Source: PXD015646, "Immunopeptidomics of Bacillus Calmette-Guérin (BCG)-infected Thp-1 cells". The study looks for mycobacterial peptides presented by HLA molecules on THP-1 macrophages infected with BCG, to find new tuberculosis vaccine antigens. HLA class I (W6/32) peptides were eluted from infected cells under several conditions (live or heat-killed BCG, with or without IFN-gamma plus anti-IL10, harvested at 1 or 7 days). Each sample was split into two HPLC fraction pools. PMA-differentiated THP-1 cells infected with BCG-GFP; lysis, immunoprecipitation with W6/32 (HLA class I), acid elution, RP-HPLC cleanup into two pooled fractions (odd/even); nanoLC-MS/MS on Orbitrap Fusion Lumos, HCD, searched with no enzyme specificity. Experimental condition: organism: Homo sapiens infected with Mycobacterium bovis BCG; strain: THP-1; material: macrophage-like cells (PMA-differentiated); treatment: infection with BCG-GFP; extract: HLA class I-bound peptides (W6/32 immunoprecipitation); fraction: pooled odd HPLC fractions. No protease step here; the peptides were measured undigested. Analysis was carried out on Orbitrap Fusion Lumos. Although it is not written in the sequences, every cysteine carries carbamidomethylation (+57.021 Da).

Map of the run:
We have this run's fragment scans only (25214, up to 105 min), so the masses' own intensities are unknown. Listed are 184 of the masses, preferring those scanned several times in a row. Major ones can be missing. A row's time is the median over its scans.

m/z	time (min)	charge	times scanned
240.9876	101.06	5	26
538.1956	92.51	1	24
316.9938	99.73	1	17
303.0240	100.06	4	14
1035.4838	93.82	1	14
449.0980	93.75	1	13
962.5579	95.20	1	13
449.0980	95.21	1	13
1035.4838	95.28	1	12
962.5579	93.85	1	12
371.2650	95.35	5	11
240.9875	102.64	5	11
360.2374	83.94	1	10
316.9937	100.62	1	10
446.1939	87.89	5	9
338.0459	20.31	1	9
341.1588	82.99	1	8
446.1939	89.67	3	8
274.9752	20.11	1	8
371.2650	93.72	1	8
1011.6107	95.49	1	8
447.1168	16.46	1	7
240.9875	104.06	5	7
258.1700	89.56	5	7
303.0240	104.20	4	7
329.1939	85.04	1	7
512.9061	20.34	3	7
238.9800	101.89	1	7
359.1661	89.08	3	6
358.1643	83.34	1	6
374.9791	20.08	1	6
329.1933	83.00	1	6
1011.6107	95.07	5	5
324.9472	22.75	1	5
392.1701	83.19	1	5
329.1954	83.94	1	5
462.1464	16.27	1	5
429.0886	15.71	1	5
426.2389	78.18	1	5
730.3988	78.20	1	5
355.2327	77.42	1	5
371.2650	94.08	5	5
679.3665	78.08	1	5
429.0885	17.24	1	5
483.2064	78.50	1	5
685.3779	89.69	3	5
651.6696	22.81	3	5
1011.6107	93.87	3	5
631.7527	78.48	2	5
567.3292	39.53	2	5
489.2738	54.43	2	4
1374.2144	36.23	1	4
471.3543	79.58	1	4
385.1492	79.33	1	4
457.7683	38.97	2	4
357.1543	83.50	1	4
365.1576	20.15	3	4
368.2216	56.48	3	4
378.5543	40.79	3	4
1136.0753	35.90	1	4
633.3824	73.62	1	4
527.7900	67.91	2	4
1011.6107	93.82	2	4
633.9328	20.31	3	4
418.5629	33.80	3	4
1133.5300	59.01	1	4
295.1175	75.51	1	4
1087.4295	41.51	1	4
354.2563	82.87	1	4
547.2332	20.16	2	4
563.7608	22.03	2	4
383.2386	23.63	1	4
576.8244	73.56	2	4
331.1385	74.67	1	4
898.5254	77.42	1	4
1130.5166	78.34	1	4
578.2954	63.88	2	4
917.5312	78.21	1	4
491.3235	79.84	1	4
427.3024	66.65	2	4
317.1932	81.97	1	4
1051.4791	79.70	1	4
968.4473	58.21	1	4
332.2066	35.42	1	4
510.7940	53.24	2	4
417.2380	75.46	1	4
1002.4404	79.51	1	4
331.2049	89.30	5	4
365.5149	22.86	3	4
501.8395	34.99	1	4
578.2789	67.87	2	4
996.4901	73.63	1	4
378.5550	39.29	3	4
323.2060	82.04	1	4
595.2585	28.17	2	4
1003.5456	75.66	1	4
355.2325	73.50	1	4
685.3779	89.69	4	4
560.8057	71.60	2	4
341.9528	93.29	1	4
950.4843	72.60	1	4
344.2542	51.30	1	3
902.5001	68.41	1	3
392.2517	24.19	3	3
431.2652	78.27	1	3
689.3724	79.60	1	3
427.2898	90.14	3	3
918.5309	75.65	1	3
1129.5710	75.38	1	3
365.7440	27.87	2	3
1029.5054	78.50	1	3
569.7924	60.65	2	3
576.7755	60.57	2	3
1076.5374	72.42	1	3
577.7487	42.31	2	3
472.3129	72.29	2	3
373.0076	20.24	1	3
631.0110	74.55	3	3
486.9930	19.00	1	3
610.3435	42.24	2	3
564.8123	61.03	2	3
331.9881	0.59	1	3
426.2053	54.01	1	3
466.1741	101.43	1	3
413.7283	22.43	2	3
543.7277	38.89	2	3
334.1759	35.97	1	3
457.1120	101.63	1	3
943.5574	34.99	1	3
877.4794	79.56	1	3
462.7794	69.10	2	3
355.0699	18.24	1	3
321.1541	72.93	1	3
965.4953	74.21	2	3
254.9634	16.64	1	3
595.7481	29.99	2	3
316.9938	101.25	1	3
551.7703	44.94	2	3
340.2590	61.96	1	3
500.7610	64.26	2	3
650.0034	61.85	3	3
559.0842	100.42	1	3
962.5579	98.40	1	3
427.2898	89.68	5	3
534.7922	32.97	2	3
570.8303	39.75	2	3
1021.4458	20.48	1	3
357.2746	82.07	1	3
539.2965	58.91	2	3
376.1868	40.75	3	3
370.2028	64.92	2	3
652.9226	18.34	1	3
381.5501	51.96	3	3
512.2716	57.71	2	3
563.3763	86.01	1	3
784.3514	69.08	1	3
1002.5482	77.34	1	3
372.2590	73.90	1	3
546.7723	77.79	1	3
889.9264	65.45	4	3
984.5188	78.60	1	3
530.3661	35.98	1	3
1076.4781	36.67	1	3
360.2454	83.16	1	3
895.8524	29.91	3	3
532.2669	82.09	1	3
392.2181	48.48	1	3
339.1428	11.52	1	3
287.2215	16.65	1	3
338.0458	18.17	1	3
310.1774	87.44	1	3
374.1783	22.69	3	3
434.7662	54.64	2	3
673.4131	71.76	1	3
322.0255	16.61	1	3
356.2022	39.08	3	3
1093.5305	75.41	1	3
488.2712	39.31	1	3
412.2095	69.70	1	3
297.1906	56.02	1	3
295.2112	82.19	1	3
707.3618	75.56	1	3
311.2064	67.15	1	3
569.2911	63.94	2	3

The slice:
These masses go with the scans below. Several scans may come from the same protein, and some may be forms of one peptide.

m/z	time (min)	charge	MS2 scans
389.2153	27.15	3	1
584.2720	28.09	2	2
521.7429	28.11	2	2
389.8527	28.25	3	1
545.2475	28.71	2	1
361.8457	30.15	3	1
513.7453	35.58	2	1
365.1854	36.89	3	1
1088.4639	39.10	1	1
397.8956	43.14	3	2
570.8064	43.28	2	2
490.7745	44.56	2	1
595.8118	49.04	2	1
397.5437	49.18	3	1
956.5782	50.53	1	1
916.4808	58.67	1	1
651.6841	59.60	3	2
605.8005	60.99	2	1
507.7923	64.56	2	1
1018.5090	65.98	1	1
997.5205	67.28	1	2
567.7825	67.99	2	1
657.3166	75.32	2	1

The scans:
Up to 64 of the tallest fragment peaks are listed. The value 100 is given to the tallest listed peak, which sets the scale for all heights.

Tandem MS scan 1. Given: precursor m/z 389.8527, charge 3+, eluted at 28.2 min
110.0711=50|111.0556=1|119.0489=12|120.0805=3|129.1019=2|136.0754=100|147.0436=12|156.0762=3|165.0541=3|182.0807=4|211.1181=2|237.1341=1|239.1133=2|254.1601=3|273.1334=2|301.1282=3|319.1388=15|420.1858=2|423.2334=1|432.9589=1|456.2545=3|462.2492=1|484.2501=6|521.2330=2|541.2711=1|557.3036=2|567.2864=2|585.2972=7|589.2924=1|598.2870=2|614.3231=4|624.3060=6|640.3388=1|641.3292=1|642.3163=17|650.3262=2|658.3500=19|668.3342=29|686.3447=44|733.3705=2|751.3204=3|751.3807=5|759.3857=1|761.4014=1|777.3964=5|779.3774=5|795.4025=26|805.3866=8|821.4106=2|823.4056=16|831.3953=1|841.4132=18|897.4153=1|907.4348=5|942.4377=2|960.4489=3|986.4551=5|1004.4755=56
Candidate: YPRTETTHY (prob. 0.99)
Source protein: DNA topoisomerase 3-beta-1 (TOP3B, O95985, Homo sapiens)
Peak assignments: [(110.0711, "immonium H"), (136.0754, "immonium Y"), (182.0807, "y_1"), (211.1181, "int(TH-CO)"), (239.1133, "int(TH)"), (254.1601, "int(PR)"), (301.1282, "y_2-H2O"), (319.1388, "y_2"), (420.1858, "y_3"), (484.2501, "int(PRTE)"), (521.2330, "y_4"), (585.2972, "int(PRTET)"), (686.3447, "int(PRTETT)"), (751.3204, "y_6"), (831.3953, "b_7-H2O"), (1004.4755, "y_8")]

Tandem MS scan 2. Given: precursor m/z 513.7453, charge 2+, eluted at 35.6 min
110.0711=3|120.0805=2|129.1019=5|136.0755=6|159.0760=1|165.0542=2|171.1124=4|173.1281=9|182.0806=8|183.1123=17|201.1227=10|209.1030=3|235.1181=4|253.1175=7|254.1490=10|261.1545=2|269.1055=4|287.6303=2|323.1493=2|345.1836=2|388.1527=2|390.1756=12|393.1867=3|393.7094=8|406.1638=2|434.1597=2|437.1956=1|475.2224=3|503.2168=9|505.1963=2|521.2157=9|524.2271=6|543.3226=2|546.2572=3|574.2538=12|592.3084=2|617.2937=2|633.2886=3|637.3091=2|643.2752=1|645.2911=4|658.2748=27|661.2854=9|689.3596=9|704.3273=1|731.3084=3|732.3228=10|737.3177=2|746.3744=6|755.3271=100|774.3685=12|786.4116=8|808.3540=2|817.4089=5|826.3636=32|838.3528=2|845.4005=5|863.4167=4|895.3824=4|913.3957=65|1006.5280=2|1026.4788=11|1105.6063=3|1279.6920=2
Candidate: ISAPHMHAY (prob. 0.99)
Source protein: Protein-L-isoaspartate(D-aspartate) O-methyltransferase (PCMT1, P22061, Homo sapiens)
Peak assignments: [(110.0711, "immonium H"), (136.0755, "immonium Y"), (159.0760, "int(SA)"), (173.1281, "a_2"), (182.0806, "y_1"), (183.1123, "b_2-H2O"), (201.1227, "b_2"), (209.1030, "int(HA)"), (235.1181, "int(PH)"), (253.1175, "y_2"), (254.1490, "b_3-H2O"), (269.1055, "int(HM)"), (390.1756, "y_3"), (393.1867, "int(SAPH)"), (406.1638, "int(HMH)"), (437.1956, "int(APHM)"), (503.2168, "int(PHMH)"), (521.2157, "y_4"), (574.2538, "int(PHMHA)"), (637.3091, "b_6"), (658.2748, "y_5"), (746.3744, "a_7"), (755.3271, "y_6"), (774.3685, "b_7"), (817.4089, "a_8"), (826.3636, "y_7"), (845.4005, "b_8"), (895.3824, "y_8-H2O"), (913.3957, "y_8"), (1026.4788, "prec")]

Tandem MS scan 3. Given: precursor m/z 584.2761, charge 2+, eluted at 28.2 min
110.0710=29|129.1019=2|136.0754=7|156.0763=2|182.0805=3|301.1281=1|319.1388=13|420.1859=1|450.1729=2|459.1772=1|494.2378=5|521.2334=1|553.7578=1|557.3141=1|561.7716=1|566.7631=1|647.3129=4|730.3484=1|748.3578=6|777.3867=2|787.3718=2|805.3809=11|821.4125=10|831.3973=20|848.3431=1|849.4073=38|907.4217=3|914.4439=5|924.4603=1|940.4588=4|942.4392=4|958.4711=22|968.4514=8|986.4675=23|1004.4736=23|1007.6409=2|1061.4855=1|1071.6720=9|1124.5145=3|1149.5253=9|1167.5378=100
The same neutral mass as scan 1, in a different charge state and at about the same time. The peaks in common include that scan's y_1, y_2, y_3, y_4 and y_8.
Candidate: YPRTETTHY (prob. 0.99)
Source protein: DNA topoisomerase 3-beta-1 (TOP3B, O95985, Homo sapiens)
Peak assignments: [(110.0710, "immonium H"), (136.0754, "immonium Y"), (182.0805, "y_1"), (301.1281, "y_2-H2O"), (319.1388, "y_2"), (420.1859, "y_3"), (521.2334, "y_4"), (647.3129, "b_5"), (730.3484, "b_6-H2O"), (748.3578, "b_6"), (821.4125, "a_7"), (831.3973, "b_7-H2O"), (849.4073, "b_7"), (907.4217, "y_7"), (958.4711, "a_8"), (968.4514, "b_8-H2O"), (986.4675, "b_8"), (1004.4736, "y_8"), (1167.5378, "prec")]

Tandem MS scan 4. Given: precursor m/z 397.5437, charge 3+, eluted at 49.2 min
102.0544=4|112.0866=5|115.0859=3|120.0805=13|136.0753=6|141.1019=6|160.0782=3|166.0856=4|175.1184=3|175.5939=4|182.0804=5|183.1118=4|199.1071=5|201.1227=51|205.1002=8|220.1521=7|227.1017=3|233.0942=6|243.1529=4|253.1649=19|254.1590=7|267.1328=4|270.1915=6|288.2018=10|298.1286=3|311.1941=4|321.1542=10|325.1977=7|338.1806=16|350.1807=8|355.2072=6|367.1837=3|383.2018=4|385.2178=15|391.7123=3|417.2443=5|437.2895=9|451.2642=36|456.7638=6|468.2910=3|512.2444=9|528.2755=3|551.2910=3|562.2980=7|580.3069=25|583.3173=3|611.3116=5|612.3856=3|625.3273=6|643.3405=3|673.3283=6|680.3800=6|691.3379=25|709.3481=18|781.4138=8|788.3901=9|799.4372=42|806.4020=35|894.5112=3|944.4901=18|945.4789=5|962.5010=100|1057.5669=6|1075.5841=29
Candidate: DLRPEEIRY (prob. 0.99)
Source protein: Carbohydrate sulfotransferase 14 (CHST14, Q8NCH0, Homo sapiens)
Peak assignments: [(102.0544, "immonium E"), (112.0866, "immonium R-NH3"), (136.0753, "immonium Y"), (182.0804, "y_1"), (199.1071, "int(PE-CO)"), (201.1227, "a_2"), (227.1017, "int(PE)"), (254.1590, "int(RP)"), (270.1915, "int(LR)"), (321.1542, "y_2-NH3"), (338.1806, "y_2"), (383.2018, "int(RPE)"), (385.2178, "b_3"), (451.2642, "y_3"), (512.2444, "int(RPEE)"), (528.2755, "int(EEIR)"), (562.2980, "y_4-H2O"), (580.3069, "y_4"), (583.3173, "a_5"), (611.3116, "b_5"), (625.3273, "int(PEEIR)"), (691.3379, "y_5-H2O"), (709.3481, "y_5"), (788.3901, "y_6-H2O"), (806.4020, "y_6"), (944.4901, "y_7-H2O"), (945.4789, "y_7-NH3"), (962.5010, "y_7"), (1057.5669, "y_8-H2O"), (1075.5841, "y_8")]

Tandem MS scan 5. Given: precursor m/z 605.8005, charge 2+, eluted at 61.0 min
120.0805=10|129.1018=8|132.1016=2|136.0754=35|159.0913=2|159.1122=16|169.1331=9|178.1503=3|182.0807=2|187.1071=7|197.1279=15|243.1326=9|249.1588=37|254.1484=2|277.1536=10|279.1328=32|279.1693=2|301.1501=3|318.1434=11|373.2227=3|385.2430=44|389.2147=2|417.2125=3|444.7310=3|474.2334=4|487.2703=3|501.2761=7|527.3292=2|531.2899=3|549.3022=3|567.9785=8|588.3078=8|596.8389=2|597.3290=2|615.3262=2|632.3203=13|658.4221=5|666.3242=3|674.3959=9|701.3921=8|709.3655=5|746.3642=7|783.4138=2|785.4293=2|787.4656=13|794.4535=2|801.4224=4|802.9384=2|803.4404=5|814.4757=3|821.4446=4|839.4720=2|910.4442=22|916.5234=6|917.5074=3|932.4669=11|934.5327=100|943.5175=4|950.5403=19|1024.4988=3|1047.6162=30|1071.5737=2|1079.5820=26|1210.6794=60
Candidate: SVNPFKQMPY (prob. 0.99)
Source protein: Unconventional myosin-Ie (MYO1E, Q12965, Homo sapiens) (or a close relative)
Peak assignments: [(120.0805, "immonium F"), (136.0754, "immonium Y"), (159.1122, "a_2"), (182.0807, "y_1"), (187.1071, "b_2"), (279.1328, "y_2"), (301.1501, "b_3"), (373.2227, "int(PFK)"), (632.3203, "int(PFKQM)"), (666.3242, "y_5"), (783.4138, "b_7-H2O"), (801.4224, "b_7"), (910.4442, "y_7"), (932.4669, "b_8"), (1024.4988, "y_8")]
Probable second peptide in the scan: YLFERIKEL [z=2] - y_1 132.1016, b_2 277.1536, y_5 658.4221, b_5 709.3655, y_6 787.4656, y_7 934.5327, b_7 950.5403, y_8 1047.6162, b_8 1079.5820

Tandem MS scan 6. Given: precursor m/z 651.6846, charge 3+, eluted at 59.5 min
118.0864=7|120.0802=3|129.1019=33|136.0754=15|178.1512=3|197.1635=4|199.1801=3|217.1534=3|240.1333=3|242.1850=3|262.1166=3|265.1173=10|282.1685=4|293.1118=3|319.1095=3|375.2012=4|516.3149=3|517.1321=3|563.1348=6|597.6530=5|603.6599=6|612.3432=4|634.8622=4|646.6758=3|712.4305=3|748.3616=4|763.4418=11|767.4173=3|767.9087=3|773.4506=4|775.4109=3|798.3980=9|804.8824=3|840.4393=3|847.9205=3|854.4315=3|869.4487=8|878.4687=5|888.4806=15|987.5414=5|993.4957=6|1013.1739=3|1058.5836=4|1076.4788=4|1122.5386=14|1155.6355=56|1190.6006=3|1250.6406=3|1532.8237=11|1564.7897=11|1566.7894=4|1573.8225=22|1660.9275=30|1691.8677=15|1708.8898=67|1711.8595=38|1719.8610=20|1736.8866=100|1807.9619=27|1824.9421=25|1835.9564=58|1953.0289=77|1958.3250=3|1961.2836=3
Candidate: KLFNLSKEDDVRQYVV (prob. 0.99)
Source protein: Small ribosomal subunit protein eS6 (RPS6, P62753, Homo sapiens)
Peak assignments: [(118.0864, "y_1"), (120.0802, "immonium F"), (136.0754, "immonium Y"), (217.1534, "y_2"), (242.1850, "b_2"), (262.1166, "int(FN)"), (375.2012, "int(LFN)"), (763.4418, "y_6"), (847.9205, "y_14-NH3(2+)"), (878.4687, "y_7"), (993.4957, "y_8"), (1122.5386, "y_9"), (1190.6006, "b_10"), (1250.6406, "y_10"), (1564.7897, "y_13"), (1573.8225, "b_13"), (1708.8898, "a_14"), (1711.8595, "y_14"), (1719.8610, "b_14-NH3"), (1736.8866, "b_14"), (1807.9619, "a_15"), (1824.9421, "y_15"), (1835.9564, "b_15"), (1953.0289, "prec")]

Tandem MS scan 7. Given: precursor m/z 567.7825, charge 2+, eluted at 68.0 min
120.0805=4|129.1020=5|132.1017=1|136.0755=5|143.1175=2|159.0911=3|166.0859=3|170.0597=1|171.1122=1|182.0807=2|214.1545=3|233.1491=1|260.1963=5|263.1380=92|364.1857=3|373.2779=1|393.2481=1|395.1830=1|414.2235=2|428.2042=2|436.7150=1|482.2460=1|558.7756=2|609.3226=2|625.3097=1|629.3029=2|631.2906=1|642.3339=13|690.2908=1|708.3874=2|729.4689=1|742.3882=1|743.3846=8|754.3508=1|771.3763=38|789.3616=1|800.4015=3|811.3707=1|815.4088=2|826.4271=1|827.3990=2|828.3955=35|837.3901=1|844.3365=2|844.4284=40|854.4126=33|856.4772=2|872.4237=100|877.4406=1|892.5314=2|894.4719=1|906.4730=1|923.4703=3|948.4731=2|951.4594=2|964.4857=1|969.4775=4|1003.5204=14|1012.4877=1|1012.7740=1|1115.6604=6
Candidate: WARLDETPF (prob. 0.99)
Source protein: 18S rRNA aminocarboxypropyltransferase (TSR3, Q9UJK0, Homo sapiens)
Peak assignments: [(120.0805, "immonium F"), (159.0911, "immonium W"), (166.0859, "y_1"), (263.1380, "y_2"), (364.1857, "y_3"), (414.2235, "b_3"), (428.2042, "b_7-NH3(2+)"), (436.7150, "b_7(2+)"), (558.7756, "prec-H2O(2+)"), (625.3097, "b_5-NH3"), (642.3339, "b_5"), (743.3846, "a_6"), (754.3508, "b_6-NH3"), (771.3763, "b_6"), (844.4284, "a_7"), (854.4126, "b_7-H2O"), (872.4237, "b_7"), (877.4406, "y_7"), (948.4731, "y_8"), (951.4594, "b_8-H2O"), (969.4775, "b_8")]

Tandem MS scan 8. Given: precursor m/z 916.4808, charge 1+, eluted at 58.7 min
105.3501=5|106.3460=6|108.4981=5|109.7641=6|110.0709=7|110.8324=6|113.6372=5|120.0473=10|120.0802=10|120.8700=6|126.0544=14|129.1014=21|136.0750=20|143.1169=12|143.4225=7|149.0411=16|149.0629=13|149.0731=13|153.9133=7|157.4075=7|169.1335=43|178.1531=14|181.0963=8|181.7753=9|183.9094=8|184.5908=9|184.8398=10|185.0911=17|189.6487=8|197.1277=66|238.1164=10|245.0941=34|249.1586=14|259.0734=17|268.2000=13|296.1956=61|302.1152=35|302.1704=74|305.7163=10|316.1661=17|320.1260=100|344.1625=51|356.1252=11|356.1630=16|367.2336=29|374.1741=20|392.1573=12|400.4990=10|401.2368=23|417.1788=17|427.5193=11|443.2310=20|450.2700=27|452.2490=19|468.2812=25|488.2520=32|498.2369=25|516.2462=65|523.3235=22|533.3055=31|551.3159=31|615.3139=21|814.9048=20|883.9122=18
Candidate: ATM(ox)PVVPSV (prob. 0.98)
Source protein: Endophilin-B2 (SH3GLB2, Q9NR46, Homo sapiens)
Peak assignments: [(296.1956, "int(PVV)"), (302.1704, "y_3"), (320.1260, "b_3"), (344.1625, "int(M(ox)PV)"), (401.2368, "y_4"), (417.1788, "b_4"), (443.2310, "int(M(ox)PVV)"), (452.2490, "b_5-CH4SO"), (488.2520, "a_5"), (498.2369, "b_5-H2O"), (516.2462, "b_5"), (551.3159, "b_6-CH4SO"), (615.3139, "b_6")]

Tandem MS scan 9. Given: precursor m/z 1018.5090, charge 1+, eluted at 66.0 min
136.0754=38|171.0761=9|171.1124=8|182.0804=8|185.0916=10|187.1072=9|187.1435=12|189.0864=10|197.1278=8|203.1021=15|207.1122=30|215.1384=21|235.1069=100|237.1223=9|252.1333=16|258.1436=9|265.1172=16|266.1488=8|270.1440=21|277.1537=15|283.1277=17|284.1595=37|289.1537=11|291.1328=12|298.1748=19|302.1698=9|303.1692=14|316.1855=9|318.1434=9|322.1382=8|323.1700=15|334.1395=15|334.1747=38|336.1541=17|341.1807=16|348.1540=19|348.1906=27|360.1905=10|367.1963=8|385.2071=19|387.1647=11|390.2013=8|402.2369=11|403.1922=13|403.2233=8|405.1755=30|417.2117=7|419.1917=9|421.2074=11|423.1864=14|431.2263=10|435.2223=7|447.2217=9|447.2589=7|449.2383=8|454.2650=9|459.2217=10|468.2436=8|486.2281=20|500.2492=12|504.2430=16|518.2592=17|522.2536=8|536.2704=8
Candidate: YAVSTLTTY (prob. 0.99)
Source protein: V-type proton ATPase subunit S1 (ATP6AP1, Q15904, Homo sapiens)
Peak assignments: [(136.0754, "immonium Y"), (182.0804, "y_1"), (207.1122, "a_2"), (235.1069, "b_2"), (258.1436, "int(AVS)"), (265.1172, "y_2-H2O"), (283.1277, "y_2"), (284.1595, "int(STL-H2O)"), (298.1748, "int(TLT-H2O)"), (302.1698, "int(STL)"), (316.1855, "int(TLT)"), (334.1747, "b_3"), (403.1922, "b_4-H2O"), (421.2074, "b_4"), (504.2430, "b_5-H2O"), (522.2536, "b_5")]

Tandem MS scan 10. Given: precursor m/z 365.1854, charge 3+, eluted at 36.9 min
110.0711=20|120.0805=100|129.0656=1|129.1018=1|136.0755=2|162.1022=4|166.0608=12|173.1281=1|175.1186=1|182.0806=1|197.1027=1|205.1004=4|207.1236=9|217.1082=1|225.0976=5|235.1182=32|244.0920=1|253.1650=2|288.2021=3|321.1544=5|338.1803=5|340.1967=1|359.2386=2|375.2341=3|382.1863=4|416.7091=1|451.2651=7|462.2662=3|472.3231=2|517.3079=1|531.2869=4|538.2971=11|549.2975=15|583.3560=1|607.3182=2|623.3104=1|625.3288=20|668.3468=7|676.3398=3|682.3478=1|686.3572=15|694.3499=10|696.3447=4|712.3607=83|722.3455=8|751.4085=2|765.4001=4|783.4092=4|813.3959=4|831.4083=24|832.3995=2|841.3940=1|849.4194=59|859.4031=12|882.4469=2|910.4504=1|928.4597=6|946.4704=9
Candidate: FPHSSSLRY (prob. 0.99)
Source protein: Zinc finger protein 440 (ZNF440, Q8IYI8, Homo sapiens)
Peak assignments: [(110.0711, "immonium H"), (120.0805, "immonium F"), (136.0755, "immonium Y"), (182.0806, "y_1"), (197.1027, "int(HS-CO)"), (207.1236, "int(PH-CO)"), (225.0976, "int(HS)"), (235.1182, "int(PH)"), (321.1544, "y_2-NH3"), (338.1803, "y_2"), (382.1863, "b_3"), (451.2651, "y_3"), (538.2971, "y_4"), (607.3182, "y_5-H2O"), (625.3288, "y_5"), (694.3499, "y_6-H2O"), (712.3607, "y_6"), (831.4083, "y_7-H2O"), (832.3995, "y_7-NH3"), (849.4194, "y_7"), (928.4597, "y_8-H2O"), (946.4704, "y_8")]

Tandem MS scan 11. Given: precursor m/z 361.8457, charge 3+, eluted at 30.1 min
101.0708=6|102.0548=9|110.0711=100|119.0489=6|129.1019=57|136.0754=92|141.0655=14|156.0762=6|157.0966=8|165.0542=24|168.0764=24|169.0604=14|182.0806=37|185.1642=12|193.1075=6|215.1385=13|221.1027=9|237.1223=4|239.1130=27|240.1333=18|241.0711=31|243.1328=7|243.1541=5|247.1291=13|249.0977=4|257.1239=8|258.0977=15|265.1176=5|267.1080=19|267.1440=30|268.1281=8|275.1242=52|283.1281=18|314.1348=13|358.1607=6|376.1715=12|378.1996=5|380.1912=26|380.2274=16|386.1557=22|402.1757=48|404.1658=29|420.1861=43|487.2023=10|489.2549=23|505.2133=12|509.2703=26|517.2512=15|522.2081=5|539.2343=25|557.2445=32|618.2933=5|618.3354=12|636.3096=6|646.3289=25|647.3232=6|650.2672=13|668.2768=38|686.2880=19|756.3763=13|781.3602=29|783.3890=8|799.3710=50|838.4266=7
Candidate: QGVLEHHTY (prob. 0.99)
Source protein: GPI-anchor transamidase component GPAA1 (GPAA1, O43292, Homo sapiens)
Peak assignments: [(101.0708, "a_1"), (102.0548, "immonium E"), (110.0711, "immonium H"), (129.1019, "int(GV-CO)"), (136.0754, "immonium Y"), (157.0966, "int(GV)"), (168.0764, "b_2-H2O"), (169.0604, "b_2-NH3"), (182.0806, "y_1"), (215.1385, "int(LE-CO)"), (221.1027, "int(HT-H2O)"), (239.1130, "int(HT)"), (243.1328, "int(LE)"), (247.1291, "int(HH-CO)"), (249.0977, "int(EH-H2O)"), (265.1176, "y_2-H2O"), (267.1080, "int(EH)"), (267.1440, "b_3-H2O"), (268.1281, "b_3-NH3"), (275.1242, "int(HH)"), (283.1281, "y_2"), (358.1607, "int(HHT-H2O)"), (376.1715, "int(HHT)"), (380.1912, "int(LEH)"), (380.2274, "b_4-H2O"), (386.1557, "int(EHH-H2O)"), (402.1757, "y_3-H2O"), (404.1658, "int(EHH)"), (420.1861, "y_3"), (505.2133, "int(EHHT)"), (509.2703, "b_5-H2O"), (517.2512, "int(LEHH)"), (539.2343, "y_4-H2O"), (557.2445, "y_4"), (646.3289, "b_6-H2O"), (668.2768, "y_5-H2O"), (686.2880, "y_5"), (781.3602, "y_6-H2O"), (783.3890, "b_7-H2O"), (799.3710, "y_6")]

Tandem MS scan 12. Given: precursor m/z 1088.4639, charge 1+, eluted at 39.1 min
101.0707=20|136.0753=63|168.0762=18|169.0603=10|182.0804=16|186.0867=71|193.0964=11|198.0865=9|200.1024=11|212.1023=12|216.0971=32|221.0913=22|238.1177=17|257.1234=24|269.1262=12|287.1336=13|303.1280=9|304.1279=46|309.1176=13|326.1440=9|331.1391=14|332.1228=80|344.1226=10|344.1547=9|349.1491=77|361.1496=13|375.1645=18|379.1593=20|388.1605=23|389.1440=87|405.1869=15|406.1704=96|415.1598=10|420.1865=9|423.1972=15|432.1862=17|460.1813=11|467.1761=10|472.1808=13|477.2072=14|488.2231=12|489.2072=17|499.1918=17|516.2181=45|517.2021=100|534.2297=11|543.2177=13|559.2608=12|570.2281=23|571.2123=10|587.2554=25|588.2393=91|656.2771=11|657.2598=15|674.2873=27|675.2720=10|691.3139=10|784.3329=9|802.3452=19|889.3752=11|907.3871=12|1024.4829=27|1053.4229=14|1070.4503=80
Candidate: QGYGQASQSY (prob. 0.99)
Source protein: TATA-binding protein-associated factor 2N (TAF15, Q92804, Homo sapiens)
Peak assignments: [(101.0707, "a_1"), (136.0753, "immonium Y"), (182.0804, "y_1"), (186.0867, "b_2"), (193.0964, "int(GY-CO)"), (198.0865, "int(SQ-H2O)"), (200.1024, "int(QA)"), (216.0971, "int(SQ)"), (221.0913, "int(GY)"), (257.1234, "int(GQA)"), (287.1336, "int(QAS)"), (303.1280, "int(SQS)"), (344.1547, "int(GQAS)"), (349.1491, "b_3"), (379.1593, "y_3-H2O"), (406.1704, "b_4"), (420.1865, "int(YGQA)"), (516.2181, "b_5-H2O"), (517.2021, "b_5-NH3"), (534.2297, "b_5"), (587.2554, "b_6-H2O"), (588.2393, "b_6-NH3"), (674.2873, "b_7-H2O"), (675.2720, "b_7-NH3"), (802.3452, "b_8-H2O"), (889.3752, "b_9-H2O"), (907.3871, "b_9"), (1070.4503, "prec-H2O")]

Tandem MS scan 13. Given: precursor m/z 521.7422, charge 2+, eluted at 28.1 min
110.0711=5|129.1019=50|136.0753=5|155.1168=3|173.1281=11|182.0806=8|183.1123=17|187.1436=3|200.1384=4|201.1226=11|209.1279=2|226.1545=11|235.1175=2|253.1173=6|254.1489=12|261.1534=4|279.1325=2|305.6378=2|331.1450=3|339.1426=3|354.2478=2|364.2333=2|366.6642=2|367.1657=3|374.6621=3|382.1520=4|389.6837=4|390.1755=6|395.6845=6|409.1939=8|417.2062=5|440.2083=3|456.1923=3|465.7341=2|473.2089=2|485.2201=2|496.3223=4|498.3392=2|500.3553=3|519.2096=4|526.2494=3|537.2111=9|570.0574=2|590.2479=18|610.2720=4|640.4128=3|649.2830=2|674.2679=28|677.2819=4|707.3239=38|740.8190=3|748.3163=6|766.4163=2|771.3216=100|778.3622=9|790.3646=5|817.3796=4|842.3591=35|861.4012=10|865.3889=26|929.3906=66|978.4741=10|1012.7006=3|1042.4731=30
Against scan 2, this peptide measures about 15.99 Da heavier. The peaks in common include that scan's b_2, y_1, y_2 and y_3. Shifted by that mass: that scan's b_7 to 790.3646, b_8 to 861.4012, y_4 to 537.2111, y_5 to 674.2679, y_6 to 771.3216.
Candidate: ISAPHM(ox)HAY (prob. 0.99)
Source protein: Protein-L-isoaspartate(D-aspartate) O-methyltransferase (PCMT1, P22061, Homo sapiens)
Peak assignments: [(110.0711, "immonium H"), (136.0753, "immonium Y"), (173.1281, "a_2"), (182.0806, "y_1"), (183.1123, "b_2-H2O"), (201.1226, "b_2"), (235.1175, "int(PH)"), (253.1173, "y_2"), (254.1489, "b_3-H2O"), (382.1520, "int(PHM(ox))"), (390.1755, "y_3"), (395.6845, "b_7(2+)"), (456.1923, "y_8-H2O(2+)"), (519.2096, "int(PHM(ox)H)"), (537.2111, "y_4"), (590.2479, "int(PHM(ox)HA)"), (610.2720, "y_5-CH4SO"), (674.2679, "y_5"), (707.3239, "y_6-CH4SO"), (771.3216, "y_6"), (778.3622, "y_7-CH4SO"), (790.3646, "b_7"), (842.3591, "y_7"), (861.4012, "b_8"), (865.3889, "y_8-CH4SO"), (929.3906, "y_8"), (1042.4731, "prec")]

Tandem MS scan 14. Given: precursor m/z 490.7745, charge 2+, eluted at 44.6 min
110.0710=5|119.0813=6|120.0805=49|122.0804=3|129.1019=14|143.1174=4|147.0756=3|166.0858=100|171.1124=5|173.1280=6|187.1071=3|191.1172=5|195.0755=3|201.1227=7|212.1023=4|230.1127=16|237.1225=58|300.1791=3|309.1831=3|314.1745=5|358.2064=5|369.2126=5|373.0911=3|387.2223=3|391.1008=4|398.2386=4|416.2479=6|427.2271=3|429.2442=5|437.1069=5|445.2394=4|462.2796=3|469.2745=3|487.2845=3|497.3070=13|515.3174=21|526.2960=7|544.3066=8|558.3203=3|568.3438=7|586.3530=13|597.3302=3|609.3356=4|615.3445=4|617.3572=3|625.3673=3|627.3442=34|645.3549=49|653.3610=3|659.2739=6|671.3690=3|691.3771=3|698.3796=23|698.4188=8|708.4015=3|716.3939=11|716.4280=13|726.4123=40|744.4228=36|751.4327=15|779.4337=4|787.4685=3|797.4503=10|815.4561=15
Candidate: TQKSVTVAF (prob. 0.99)
Source protein: DNA-binding protein SMUBP-2 (IGHMBP2, P38935, Homo sapiens)
Peak assignments: [(120.0805, "immonium F"), (143.1174, "int(VA-CO)"), (166.0858, "y_1"), (171.1124, "int(VA)"), (173.1280, "int(VT-CO)"), (187.1071, "int(SV)"), (201.1227, "int(VT)"), (212.1023, "b_2-H2O"), (230.1127, "b_2"), (237.1225, "y_2"), (314.1745, "b_6-H2O(2+)"), (358.2064, "b_3"), (387.2223, "int(SVTV)"), (416.2479, "int(KSVT)"), (427.2271, "b_4-H2O"), (445.2394, "b_4"), (526.2960, "b_5-H2O"), (544.3066, "b_5"), (617.3572, "a_6"), (627.3442, "b_6-H2O"), (645.3549, "b_6"), (716.4280, "a_7"), (726.4123, "b_7-H2O"), (744.4228, "b_7"), (751.4327, "y_7"), (787.4685, "a_8"), (797.4503, "b_8-H2O"), (815.4561, "b_8")]

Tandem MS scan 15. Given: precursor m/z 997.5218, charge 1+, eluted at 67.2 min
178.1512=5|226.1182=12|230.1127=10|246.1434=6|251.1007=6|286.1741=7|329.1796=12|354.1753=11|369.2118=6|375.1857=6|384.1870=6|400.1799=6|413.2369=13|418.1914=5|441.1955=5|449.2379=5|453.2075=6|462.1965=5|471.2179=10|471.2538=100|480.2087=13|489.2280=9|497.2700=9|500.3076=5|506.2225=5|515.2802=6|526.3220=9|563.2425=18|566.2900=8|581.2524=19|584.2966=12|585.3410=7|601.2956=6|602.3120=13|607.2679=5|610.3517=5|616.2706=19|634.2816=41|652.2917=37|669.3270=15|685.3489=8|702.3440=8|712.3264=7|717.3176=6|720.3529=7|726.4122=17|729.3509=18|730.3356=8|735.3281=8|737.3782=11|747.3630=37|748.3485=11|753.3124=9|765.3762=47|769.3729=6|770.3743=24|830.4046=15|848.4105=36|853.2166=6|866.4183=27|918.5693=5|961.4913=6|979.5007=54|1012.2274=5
Candidate: YSTQTALTL (prob. 0.99)
Source protein: Ribonuclease SLFN12 (SLFN12, Q8IYM2, Homo sapiens)
Peak assignments: [(230.1127, "int(TQ)"), (251.1007, "b_2"), (286.1741, "int(TAL)"), (418.1914, "int(STQT)"), (462.1965, "b_4-H2O"), (480.2087, "b_4"), (500.3076, "y_5-H2O"), (563.2425, "b_5-H2O"), (581.2524, "b_5"), (634.2816, "b_6-H2O"), (652.2917, "b_6"), (737.3782, "a_7"), (747.3630, "b_7-H2O"), (748.3485, "b_7-NH3"), (765.3762, "b_7"), (848.4105, "b_8-H2O"), (866.4183, "b_8"), (979.5007, "prec-H2O")]

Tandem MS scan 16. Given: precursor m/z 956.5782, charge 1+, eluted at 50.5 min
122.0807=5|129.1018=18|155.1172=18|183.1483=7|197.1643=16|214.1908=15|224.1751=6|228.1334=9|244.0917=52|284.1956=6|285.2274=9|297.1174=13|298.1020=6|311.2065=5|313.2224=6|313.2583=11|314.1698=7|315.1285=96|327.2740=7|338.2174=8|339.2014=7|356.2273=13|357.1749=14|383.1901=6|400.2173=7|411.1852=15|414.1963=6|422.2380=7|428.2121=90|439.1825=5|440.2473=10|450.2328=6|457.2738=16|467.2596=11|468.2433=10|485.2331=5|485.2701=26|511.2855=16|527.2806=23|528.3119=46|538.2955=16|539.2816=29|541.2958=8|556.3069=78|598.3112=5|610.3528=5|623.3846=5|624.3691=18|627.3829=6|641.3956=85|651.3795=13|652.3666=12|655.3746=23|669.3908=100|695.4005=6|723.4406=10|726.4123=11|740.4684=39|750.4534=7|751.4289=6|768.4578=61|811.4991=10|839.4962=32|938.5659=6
Candidate: KINEAIVAV (prob. 0.99)
Source protein: RNA transcription, translation and transport factor protein (RTRAF, Q9Y224, Homo sapiens)
Peak assignments: [(214.1908, "a_2"), (284.1956, "int(AIV)"), (297.1174, "int(NEA-H2O)"), (314.1698, "int(EAI)"), (315.1285, "int(NEA)"), (356.2273, "b_3"), (357.1749, "int(INE)"), (428.2121, "int(INEA)"), (457.2738, "a_4"), (467.2596, "b_4-H2O"), (468.2433, "b_4-NH3"), (485.2701, "b_4"), (528.3119, "a_5"), (538.2955, "b_5-H2O"), (539.2816, "b_5-NH3"), (556.3069, "b_5"), (641.3956, "a_6"), (651.3795, "b_6-H2O"), (652.3666, "b_6-NH3"), (669.3908, "b_6"), (740.4684, "a_7"), (750.4534, "b_7-H2O"), (751.4289, "b_7-NH3"), (768.4578, "b_7"), (811.4991, "a_8"), (839.4962, "b_8"), (938.5659, "prec-H2O")]

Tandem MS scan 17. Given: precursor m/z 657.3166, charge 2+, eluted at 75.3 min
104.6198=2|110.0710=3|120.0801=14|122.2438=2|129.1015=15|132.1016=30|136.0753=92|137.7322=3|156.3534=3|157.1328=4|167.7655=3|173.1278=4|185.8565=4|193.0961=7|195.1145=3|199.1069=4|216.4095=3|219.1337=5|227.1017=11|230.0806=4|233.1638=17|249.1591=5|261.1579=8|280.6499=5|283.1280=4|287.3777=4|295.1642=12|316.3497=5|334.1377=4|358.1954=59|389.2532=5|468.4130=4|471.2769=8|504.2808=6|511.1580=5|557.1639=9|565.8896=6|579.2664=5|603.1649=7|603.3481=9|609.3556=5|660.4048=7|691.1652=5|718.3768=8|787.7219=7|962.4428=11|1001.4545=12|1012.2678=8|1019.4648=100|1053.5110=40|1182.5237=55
Candidate: KLFDVDEDGYI (prob. 0.99)
Source protein: Lysophosphatidylcholine acyltransferase 2 (LPCAT2, Q7L5N7, Homo sapiens)
Peak assignments: [(120.0801, "immonium F"), (132.1016, "y_1"), (136.0753, "immonium Y"), (233.1638, "int(LF-CO)"), (261.1579, "int(LF)"), (295.1642, "y_2"), (389.2532, "b_3"), (504.2808, "b_4"), (603.3481, "b_5"), (718.3768, "b_6"), (962.4428, "b_8"), (1001.4545, "b_9-H2O"), (1019.4648, "b_9"), (1182.5237, "b_10")]

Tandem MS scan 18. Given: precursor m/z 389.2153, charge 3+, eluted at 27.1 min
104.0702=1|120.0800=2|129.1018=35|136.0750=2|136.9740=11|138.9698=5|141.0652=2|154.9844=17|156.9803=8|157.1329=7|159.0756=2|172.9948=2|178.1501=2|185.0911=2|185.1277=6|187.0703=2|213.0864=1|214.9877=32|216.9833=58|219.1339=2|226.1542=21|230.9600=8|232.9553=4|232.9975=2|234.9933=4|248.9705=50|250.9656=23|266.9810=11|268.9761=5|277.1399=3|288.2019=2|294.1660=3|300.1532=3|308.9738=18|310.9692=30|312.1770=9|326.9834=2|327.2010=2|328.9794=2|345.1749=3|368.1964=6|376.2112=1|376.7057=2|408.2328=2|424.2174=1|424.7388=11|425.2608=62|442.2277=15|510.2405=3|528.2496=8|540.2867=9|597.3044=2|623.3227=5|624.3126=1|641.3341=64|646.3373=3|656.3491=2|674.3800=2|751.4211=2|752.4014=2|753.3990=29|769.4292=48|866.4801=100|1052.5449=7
Candidate: IADPKTDHRL (prob. 0.99)
Source protein: RNA transcription, translation and transport factor protein (RTRAF, Q9Y224, Homo sapiens)
Peak assignments: [(157.1329, "a_2"), (159.0756, "int(AD-CO)"), (185.0911, "int(DP-CO)"), (185.1277, "b_2"), (187.0703, "int(AD)"), (213.0864, "int(DP)"), (226.1542, "int(PK)"), (288.2019, "y_2"), (294.1660, "int(HR)"), (300.1532, "b_3"), (327.2010, "int(PKT)"), (345.1749, "int(KTD)"), (376.2112, "y_6-H2O(2+)"), (376.7057, "y_6-NH3(2+)"), (408.2328, "y_3-NH3"), (424.7388, "y_7-H2O(2+)"), (425.2608, "y_3"), (442.2277, "int(DPKT)"), (510.2405, "int(TDHR)"), (540.2867, "y_4"), (623.3227, "y_5-H2O"), (624.3126, "y_5-NH3"), (641.3341, "y_5"), (751.4211, "y_6-H2O"), (752.4014, "y_6-NH3"), (769.4292, "y_6"), (866.4801, "y_7"), (1052.5449, "y_9")]

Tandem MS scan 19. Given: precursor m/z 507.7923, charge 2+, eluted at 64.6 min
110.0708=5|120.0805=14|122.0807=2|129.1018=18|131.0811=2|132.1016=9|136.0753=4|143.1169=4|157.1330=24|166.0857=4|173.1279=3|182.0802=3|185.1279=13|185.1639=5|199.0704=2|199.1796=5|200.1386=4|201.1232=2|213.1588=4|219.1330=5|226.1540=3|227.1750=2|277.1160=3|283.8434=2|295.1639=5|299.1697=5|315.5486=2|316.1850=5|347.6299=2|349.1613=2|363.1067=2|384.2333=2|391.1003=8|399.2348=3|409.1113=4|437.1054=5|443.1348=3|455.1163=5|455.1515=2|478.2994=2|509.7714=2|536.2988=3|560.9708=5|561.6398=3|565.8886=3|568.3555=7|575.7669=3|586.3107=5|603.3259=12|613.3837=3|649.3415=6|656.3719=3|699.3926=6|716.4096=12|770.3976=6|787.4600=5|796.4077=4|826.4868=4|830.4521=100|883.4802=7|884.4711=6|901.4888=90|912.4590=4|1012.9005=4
Candidate: IANIRMPSL (prob. 0.99)
Source protein: Transketolase (TKT, P29401, Homo sapiens)
Peak assignments: [(132.1016, "y_1"), (157.1330, "a_2"), (185.1279, "b_2"), (201.1232, "y_2-H2O"), (219.1330, "y_2"), (299.1697, "b_3"), (316.1850, "y_3"), (384.2333, "int(NIR)"), (568.3555, "b_5"), (603.3259, "y_5"), (699.3926, "b_6"), (716.4096, "y_6"), (830.4521, "y_7"), (883.4802, "b_8"), (901.4888, "y_8")]

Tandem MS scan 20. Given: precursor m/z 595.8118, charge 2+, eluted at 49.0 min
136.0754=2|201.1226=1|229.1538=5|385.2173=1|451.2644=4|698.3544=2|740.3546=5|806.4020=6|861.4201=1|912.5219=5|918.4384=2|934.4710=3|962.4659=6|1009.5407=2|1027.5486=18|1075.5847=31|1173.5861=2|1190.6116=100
Same neutral mass as scan 4, at another charge and at about the same time. Recurring here: that scan's b_3, y_3, y_6 and y_8.
Candidate: DLRPEEIRY (prob. 0.99)
Source protein: Carbohydrate sulfotransferase 14 (CHST14, Q8NCH0, Homo sapiens)
Peak assignments: [(136.0754, "immonium Y"), (201.1226, "a_2"), (385.2173, "b_3"), (451.2644, "y_3"), (740.3546, "b_6"), (806.4020, "y_6"), (1009.5407, "b_8"), (1075.5847, "y_8"), (1190.6116, "prec")]

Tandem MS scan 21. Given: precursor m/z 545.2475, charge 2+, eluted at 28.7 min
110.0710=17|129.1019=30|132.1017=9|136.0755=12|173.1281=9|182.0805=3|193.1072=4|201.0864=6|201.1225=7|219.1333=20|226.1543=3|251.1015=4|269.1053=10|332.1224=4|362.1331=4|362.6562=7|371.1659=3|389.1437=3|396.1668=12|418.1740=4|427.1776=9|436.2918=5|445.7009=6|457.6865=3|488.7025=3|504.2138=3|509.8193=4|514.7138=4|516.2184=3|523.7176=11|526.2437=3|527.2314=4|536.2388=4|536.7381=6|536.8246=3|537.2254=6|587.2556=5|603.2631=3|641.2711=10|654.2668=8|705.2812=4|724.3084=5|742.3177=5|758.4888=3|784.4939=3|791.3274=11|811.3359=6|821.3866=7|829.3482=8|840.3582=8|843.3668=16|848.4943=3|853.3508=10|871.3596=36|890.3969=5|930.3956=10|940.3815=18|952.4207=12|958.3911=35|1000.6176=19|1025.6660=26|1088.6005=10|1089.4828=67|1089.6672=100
Candidate: HMKEDTESL (prob. 0.99)
Source protein: Endoplasmic reticulum resident protein 44 (ERP44, Q9BS26, Homo sapiens)
Peak assignments: [(110.0710, "immonium H"), (132.1017, "y_1"), (201.1225, "y_2-H2O"), (219.1333, "y_2"), (269.1053, "b_2"), (362.6562, "b_6-H2O(2+)"), (427.1776, "b_7-H2O(2+)"), (504.2138, "int(MKED)"), (526.2437, "b_4"), (536.2388, "prec-H2O(2+)"), (536.7381, "prec-NH3(2+)"), (641.2711, "b_5"), (724.3084, "b_6-H2O"), (742.3177, "b_6"), (821.3866, "y_7"), (843.3668, "a_7"), (853.3508, "b_7-H2O"), (871.3596, "b_7"), (930.3956, "a_8"), (940.3815, "b_8-H2O"), (952.4207, "y_8"), (958.3911, "b_8"), (1089.4828, "prec")]

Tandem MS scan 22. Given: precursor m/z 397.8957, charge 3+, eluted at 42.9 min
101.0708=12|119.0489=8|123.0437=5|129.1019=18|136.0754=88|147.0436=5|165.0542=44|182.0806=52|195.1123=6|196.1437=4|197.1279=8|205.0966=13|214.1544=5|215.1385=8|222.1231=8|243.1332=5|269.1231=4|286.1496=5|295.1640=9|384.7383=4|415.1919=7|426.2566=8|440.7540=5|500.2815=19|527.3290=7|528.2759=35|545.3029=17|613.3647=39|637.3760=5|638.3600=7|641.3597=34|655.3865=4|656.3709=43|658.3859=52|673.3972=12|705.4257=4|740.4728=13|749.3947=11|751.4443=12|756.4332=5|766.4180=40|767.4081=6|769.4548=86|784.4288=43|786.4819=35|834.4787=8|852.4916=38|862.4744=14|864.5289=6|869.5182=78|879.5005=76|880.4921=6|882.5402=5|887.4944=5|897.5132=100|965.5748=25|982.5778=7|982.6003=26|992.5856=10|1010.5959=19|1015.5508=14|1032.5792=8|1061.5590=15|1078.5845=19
Candidate: LERELKQLY (prob. 0.99)
Source protein: Actin-related protein 2 (ACTR2, P61160, Homo sapiens)
Peak assignments: [(101.0708, "immonium Q"), (136.0754, "immonium Y"), (182.0806, "y_1"), (215.1385, "a_2"), (243.1332, "b_2"), (286.1496, "int(ER)"), (295.1640, "y_2"), (415.1919, "int(ERE)"), (500.2815, "a_4"), (527.3290, "int(RELK)"), (528.2759, "b_4"), (613.3647, "a_5"), (641.3597, "b_5"), (751.4443, "b_6-H2O"), (769.4548, "b_6"), (869.5182, "a_7"), (879.5005, "b_7-H2O"), (880.4921, "b_7-NH3"), (897.5132, "b_7"), (982.6003, "a_8"), (992.5856, "b_8-H2O"), (1010.5959, "b_8"), (1061.5590, "y_8-NH3"), (1078.5845, "y_8")]

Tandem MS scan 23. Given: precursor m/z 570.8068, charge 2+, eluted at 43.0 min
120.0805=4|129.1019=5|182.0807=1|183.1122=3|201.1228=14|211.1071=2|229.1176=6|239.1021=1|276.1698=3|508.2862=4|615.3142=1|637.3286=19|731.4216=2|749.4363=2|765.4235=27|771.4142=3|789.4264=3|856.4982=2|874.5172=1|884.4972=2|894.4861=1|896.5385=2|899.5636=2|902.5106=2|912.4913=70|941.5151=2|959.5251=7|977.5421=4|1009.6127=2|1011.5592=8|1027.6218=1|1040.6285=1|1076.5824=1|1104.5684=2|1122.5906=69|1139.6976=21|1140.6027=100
Candidate: EVFKERIGY (prob. 0.99)
Source protein: Neurobeachin-like protein 2 (NBEAL2, Q6ZNJ1, Homo sapiens) (or a close relative)
Peak assignments: [(120.0805, "immonium F"), (182.0807, "y_1"), (201.1228, "a_2"), (211.1071, "b_2-H2O"), (229.1176, "b_2"), (239.1021, "y_2"), (276.1698, "int(FK)"), (508.2862, "y_4"), (615.3142, "b_5-H2O"), (637.3286, "y_5"), (765.4235, "y_6"), (771.4142, "b_6-H2O"), (789.4264, "b_6"), (874.5172, "a_7"), (884.4972, "b_7-H2O"), (894.4861, "y_7-H2O"), (902.5106, "b_7"), (912.4913, "y_7"), (941.5151, "b_8-H2O"), (959.5251, "b_8"), (1011.5592, "y_8"), (1140.6027, "prec")]

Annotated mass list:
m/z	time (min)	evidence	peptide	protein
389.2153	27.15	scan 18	IADPKTDHRL	RTRAF
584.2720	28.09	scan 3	YPRTETTHY	TOP3B
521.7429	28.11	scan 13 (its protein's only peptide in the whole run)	ISAPHM(ox)HAY	PCMT1 (rests on one peptide)
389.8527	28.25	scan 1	YPRTETTHY	TOP3B
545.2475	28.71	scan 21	HMKEDTESL	ERP44
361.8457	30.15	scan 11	QGVLEHHTY	GPAA1
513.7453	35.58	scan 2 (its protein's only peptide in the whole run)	ISAPHMHAY	PCMT1 (rests on one peptide)
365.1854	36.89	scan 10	FPHSSSLRY	ZNF440
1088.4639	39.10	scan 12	QGYGQASQSY	TAF15
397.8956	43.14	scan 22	LERELKQLY	ACTR2
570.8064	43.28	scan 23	EVFKERIGY	NBEAL2 (or a close relative)
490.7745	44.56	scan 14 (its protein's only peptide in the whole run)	TQKSVTVAF	IGHMBP2 (rests on one peptide)
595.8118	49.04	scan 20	DLRPEEIRY	CHST14
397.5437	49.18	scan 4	DLRPEEIRY	CHST14
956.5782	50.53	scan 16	KINEAIVAV	RTRAF
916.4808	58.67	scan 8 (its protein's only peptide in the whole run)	ATM(ox)PVVPSV	SH3GLB2 (rests on one peptide)
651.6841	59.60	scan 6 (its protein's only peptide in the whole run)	KLFNLSKEDDVRQYVV	RPS6 (rests on one peptide)
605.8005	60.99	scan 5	SVNPFKQMPY	MYO1E (or a close relative)
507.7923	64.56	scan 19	IANIRMPSL	TKT
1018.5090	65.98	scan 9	YAVSTLTTY	ATP6AP1
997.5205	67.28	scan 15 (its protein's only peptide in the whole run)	YSTQTALTL	SLFN12 (rests on one peptide)
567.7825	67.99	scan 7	WARLDETPF	TSR3
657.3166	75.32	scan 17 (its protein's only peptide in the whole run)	KLFDVDEDGYI	LPCAT2 (rests on one peptide)

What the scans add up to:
- Scans 16 and 18: 2 peptides of RNA transcription, translation and transport factor protein (RTRAF, Q9Y224, Homo sapiens). These scans cover residues 218-226 and 230-239 of its 244 residues.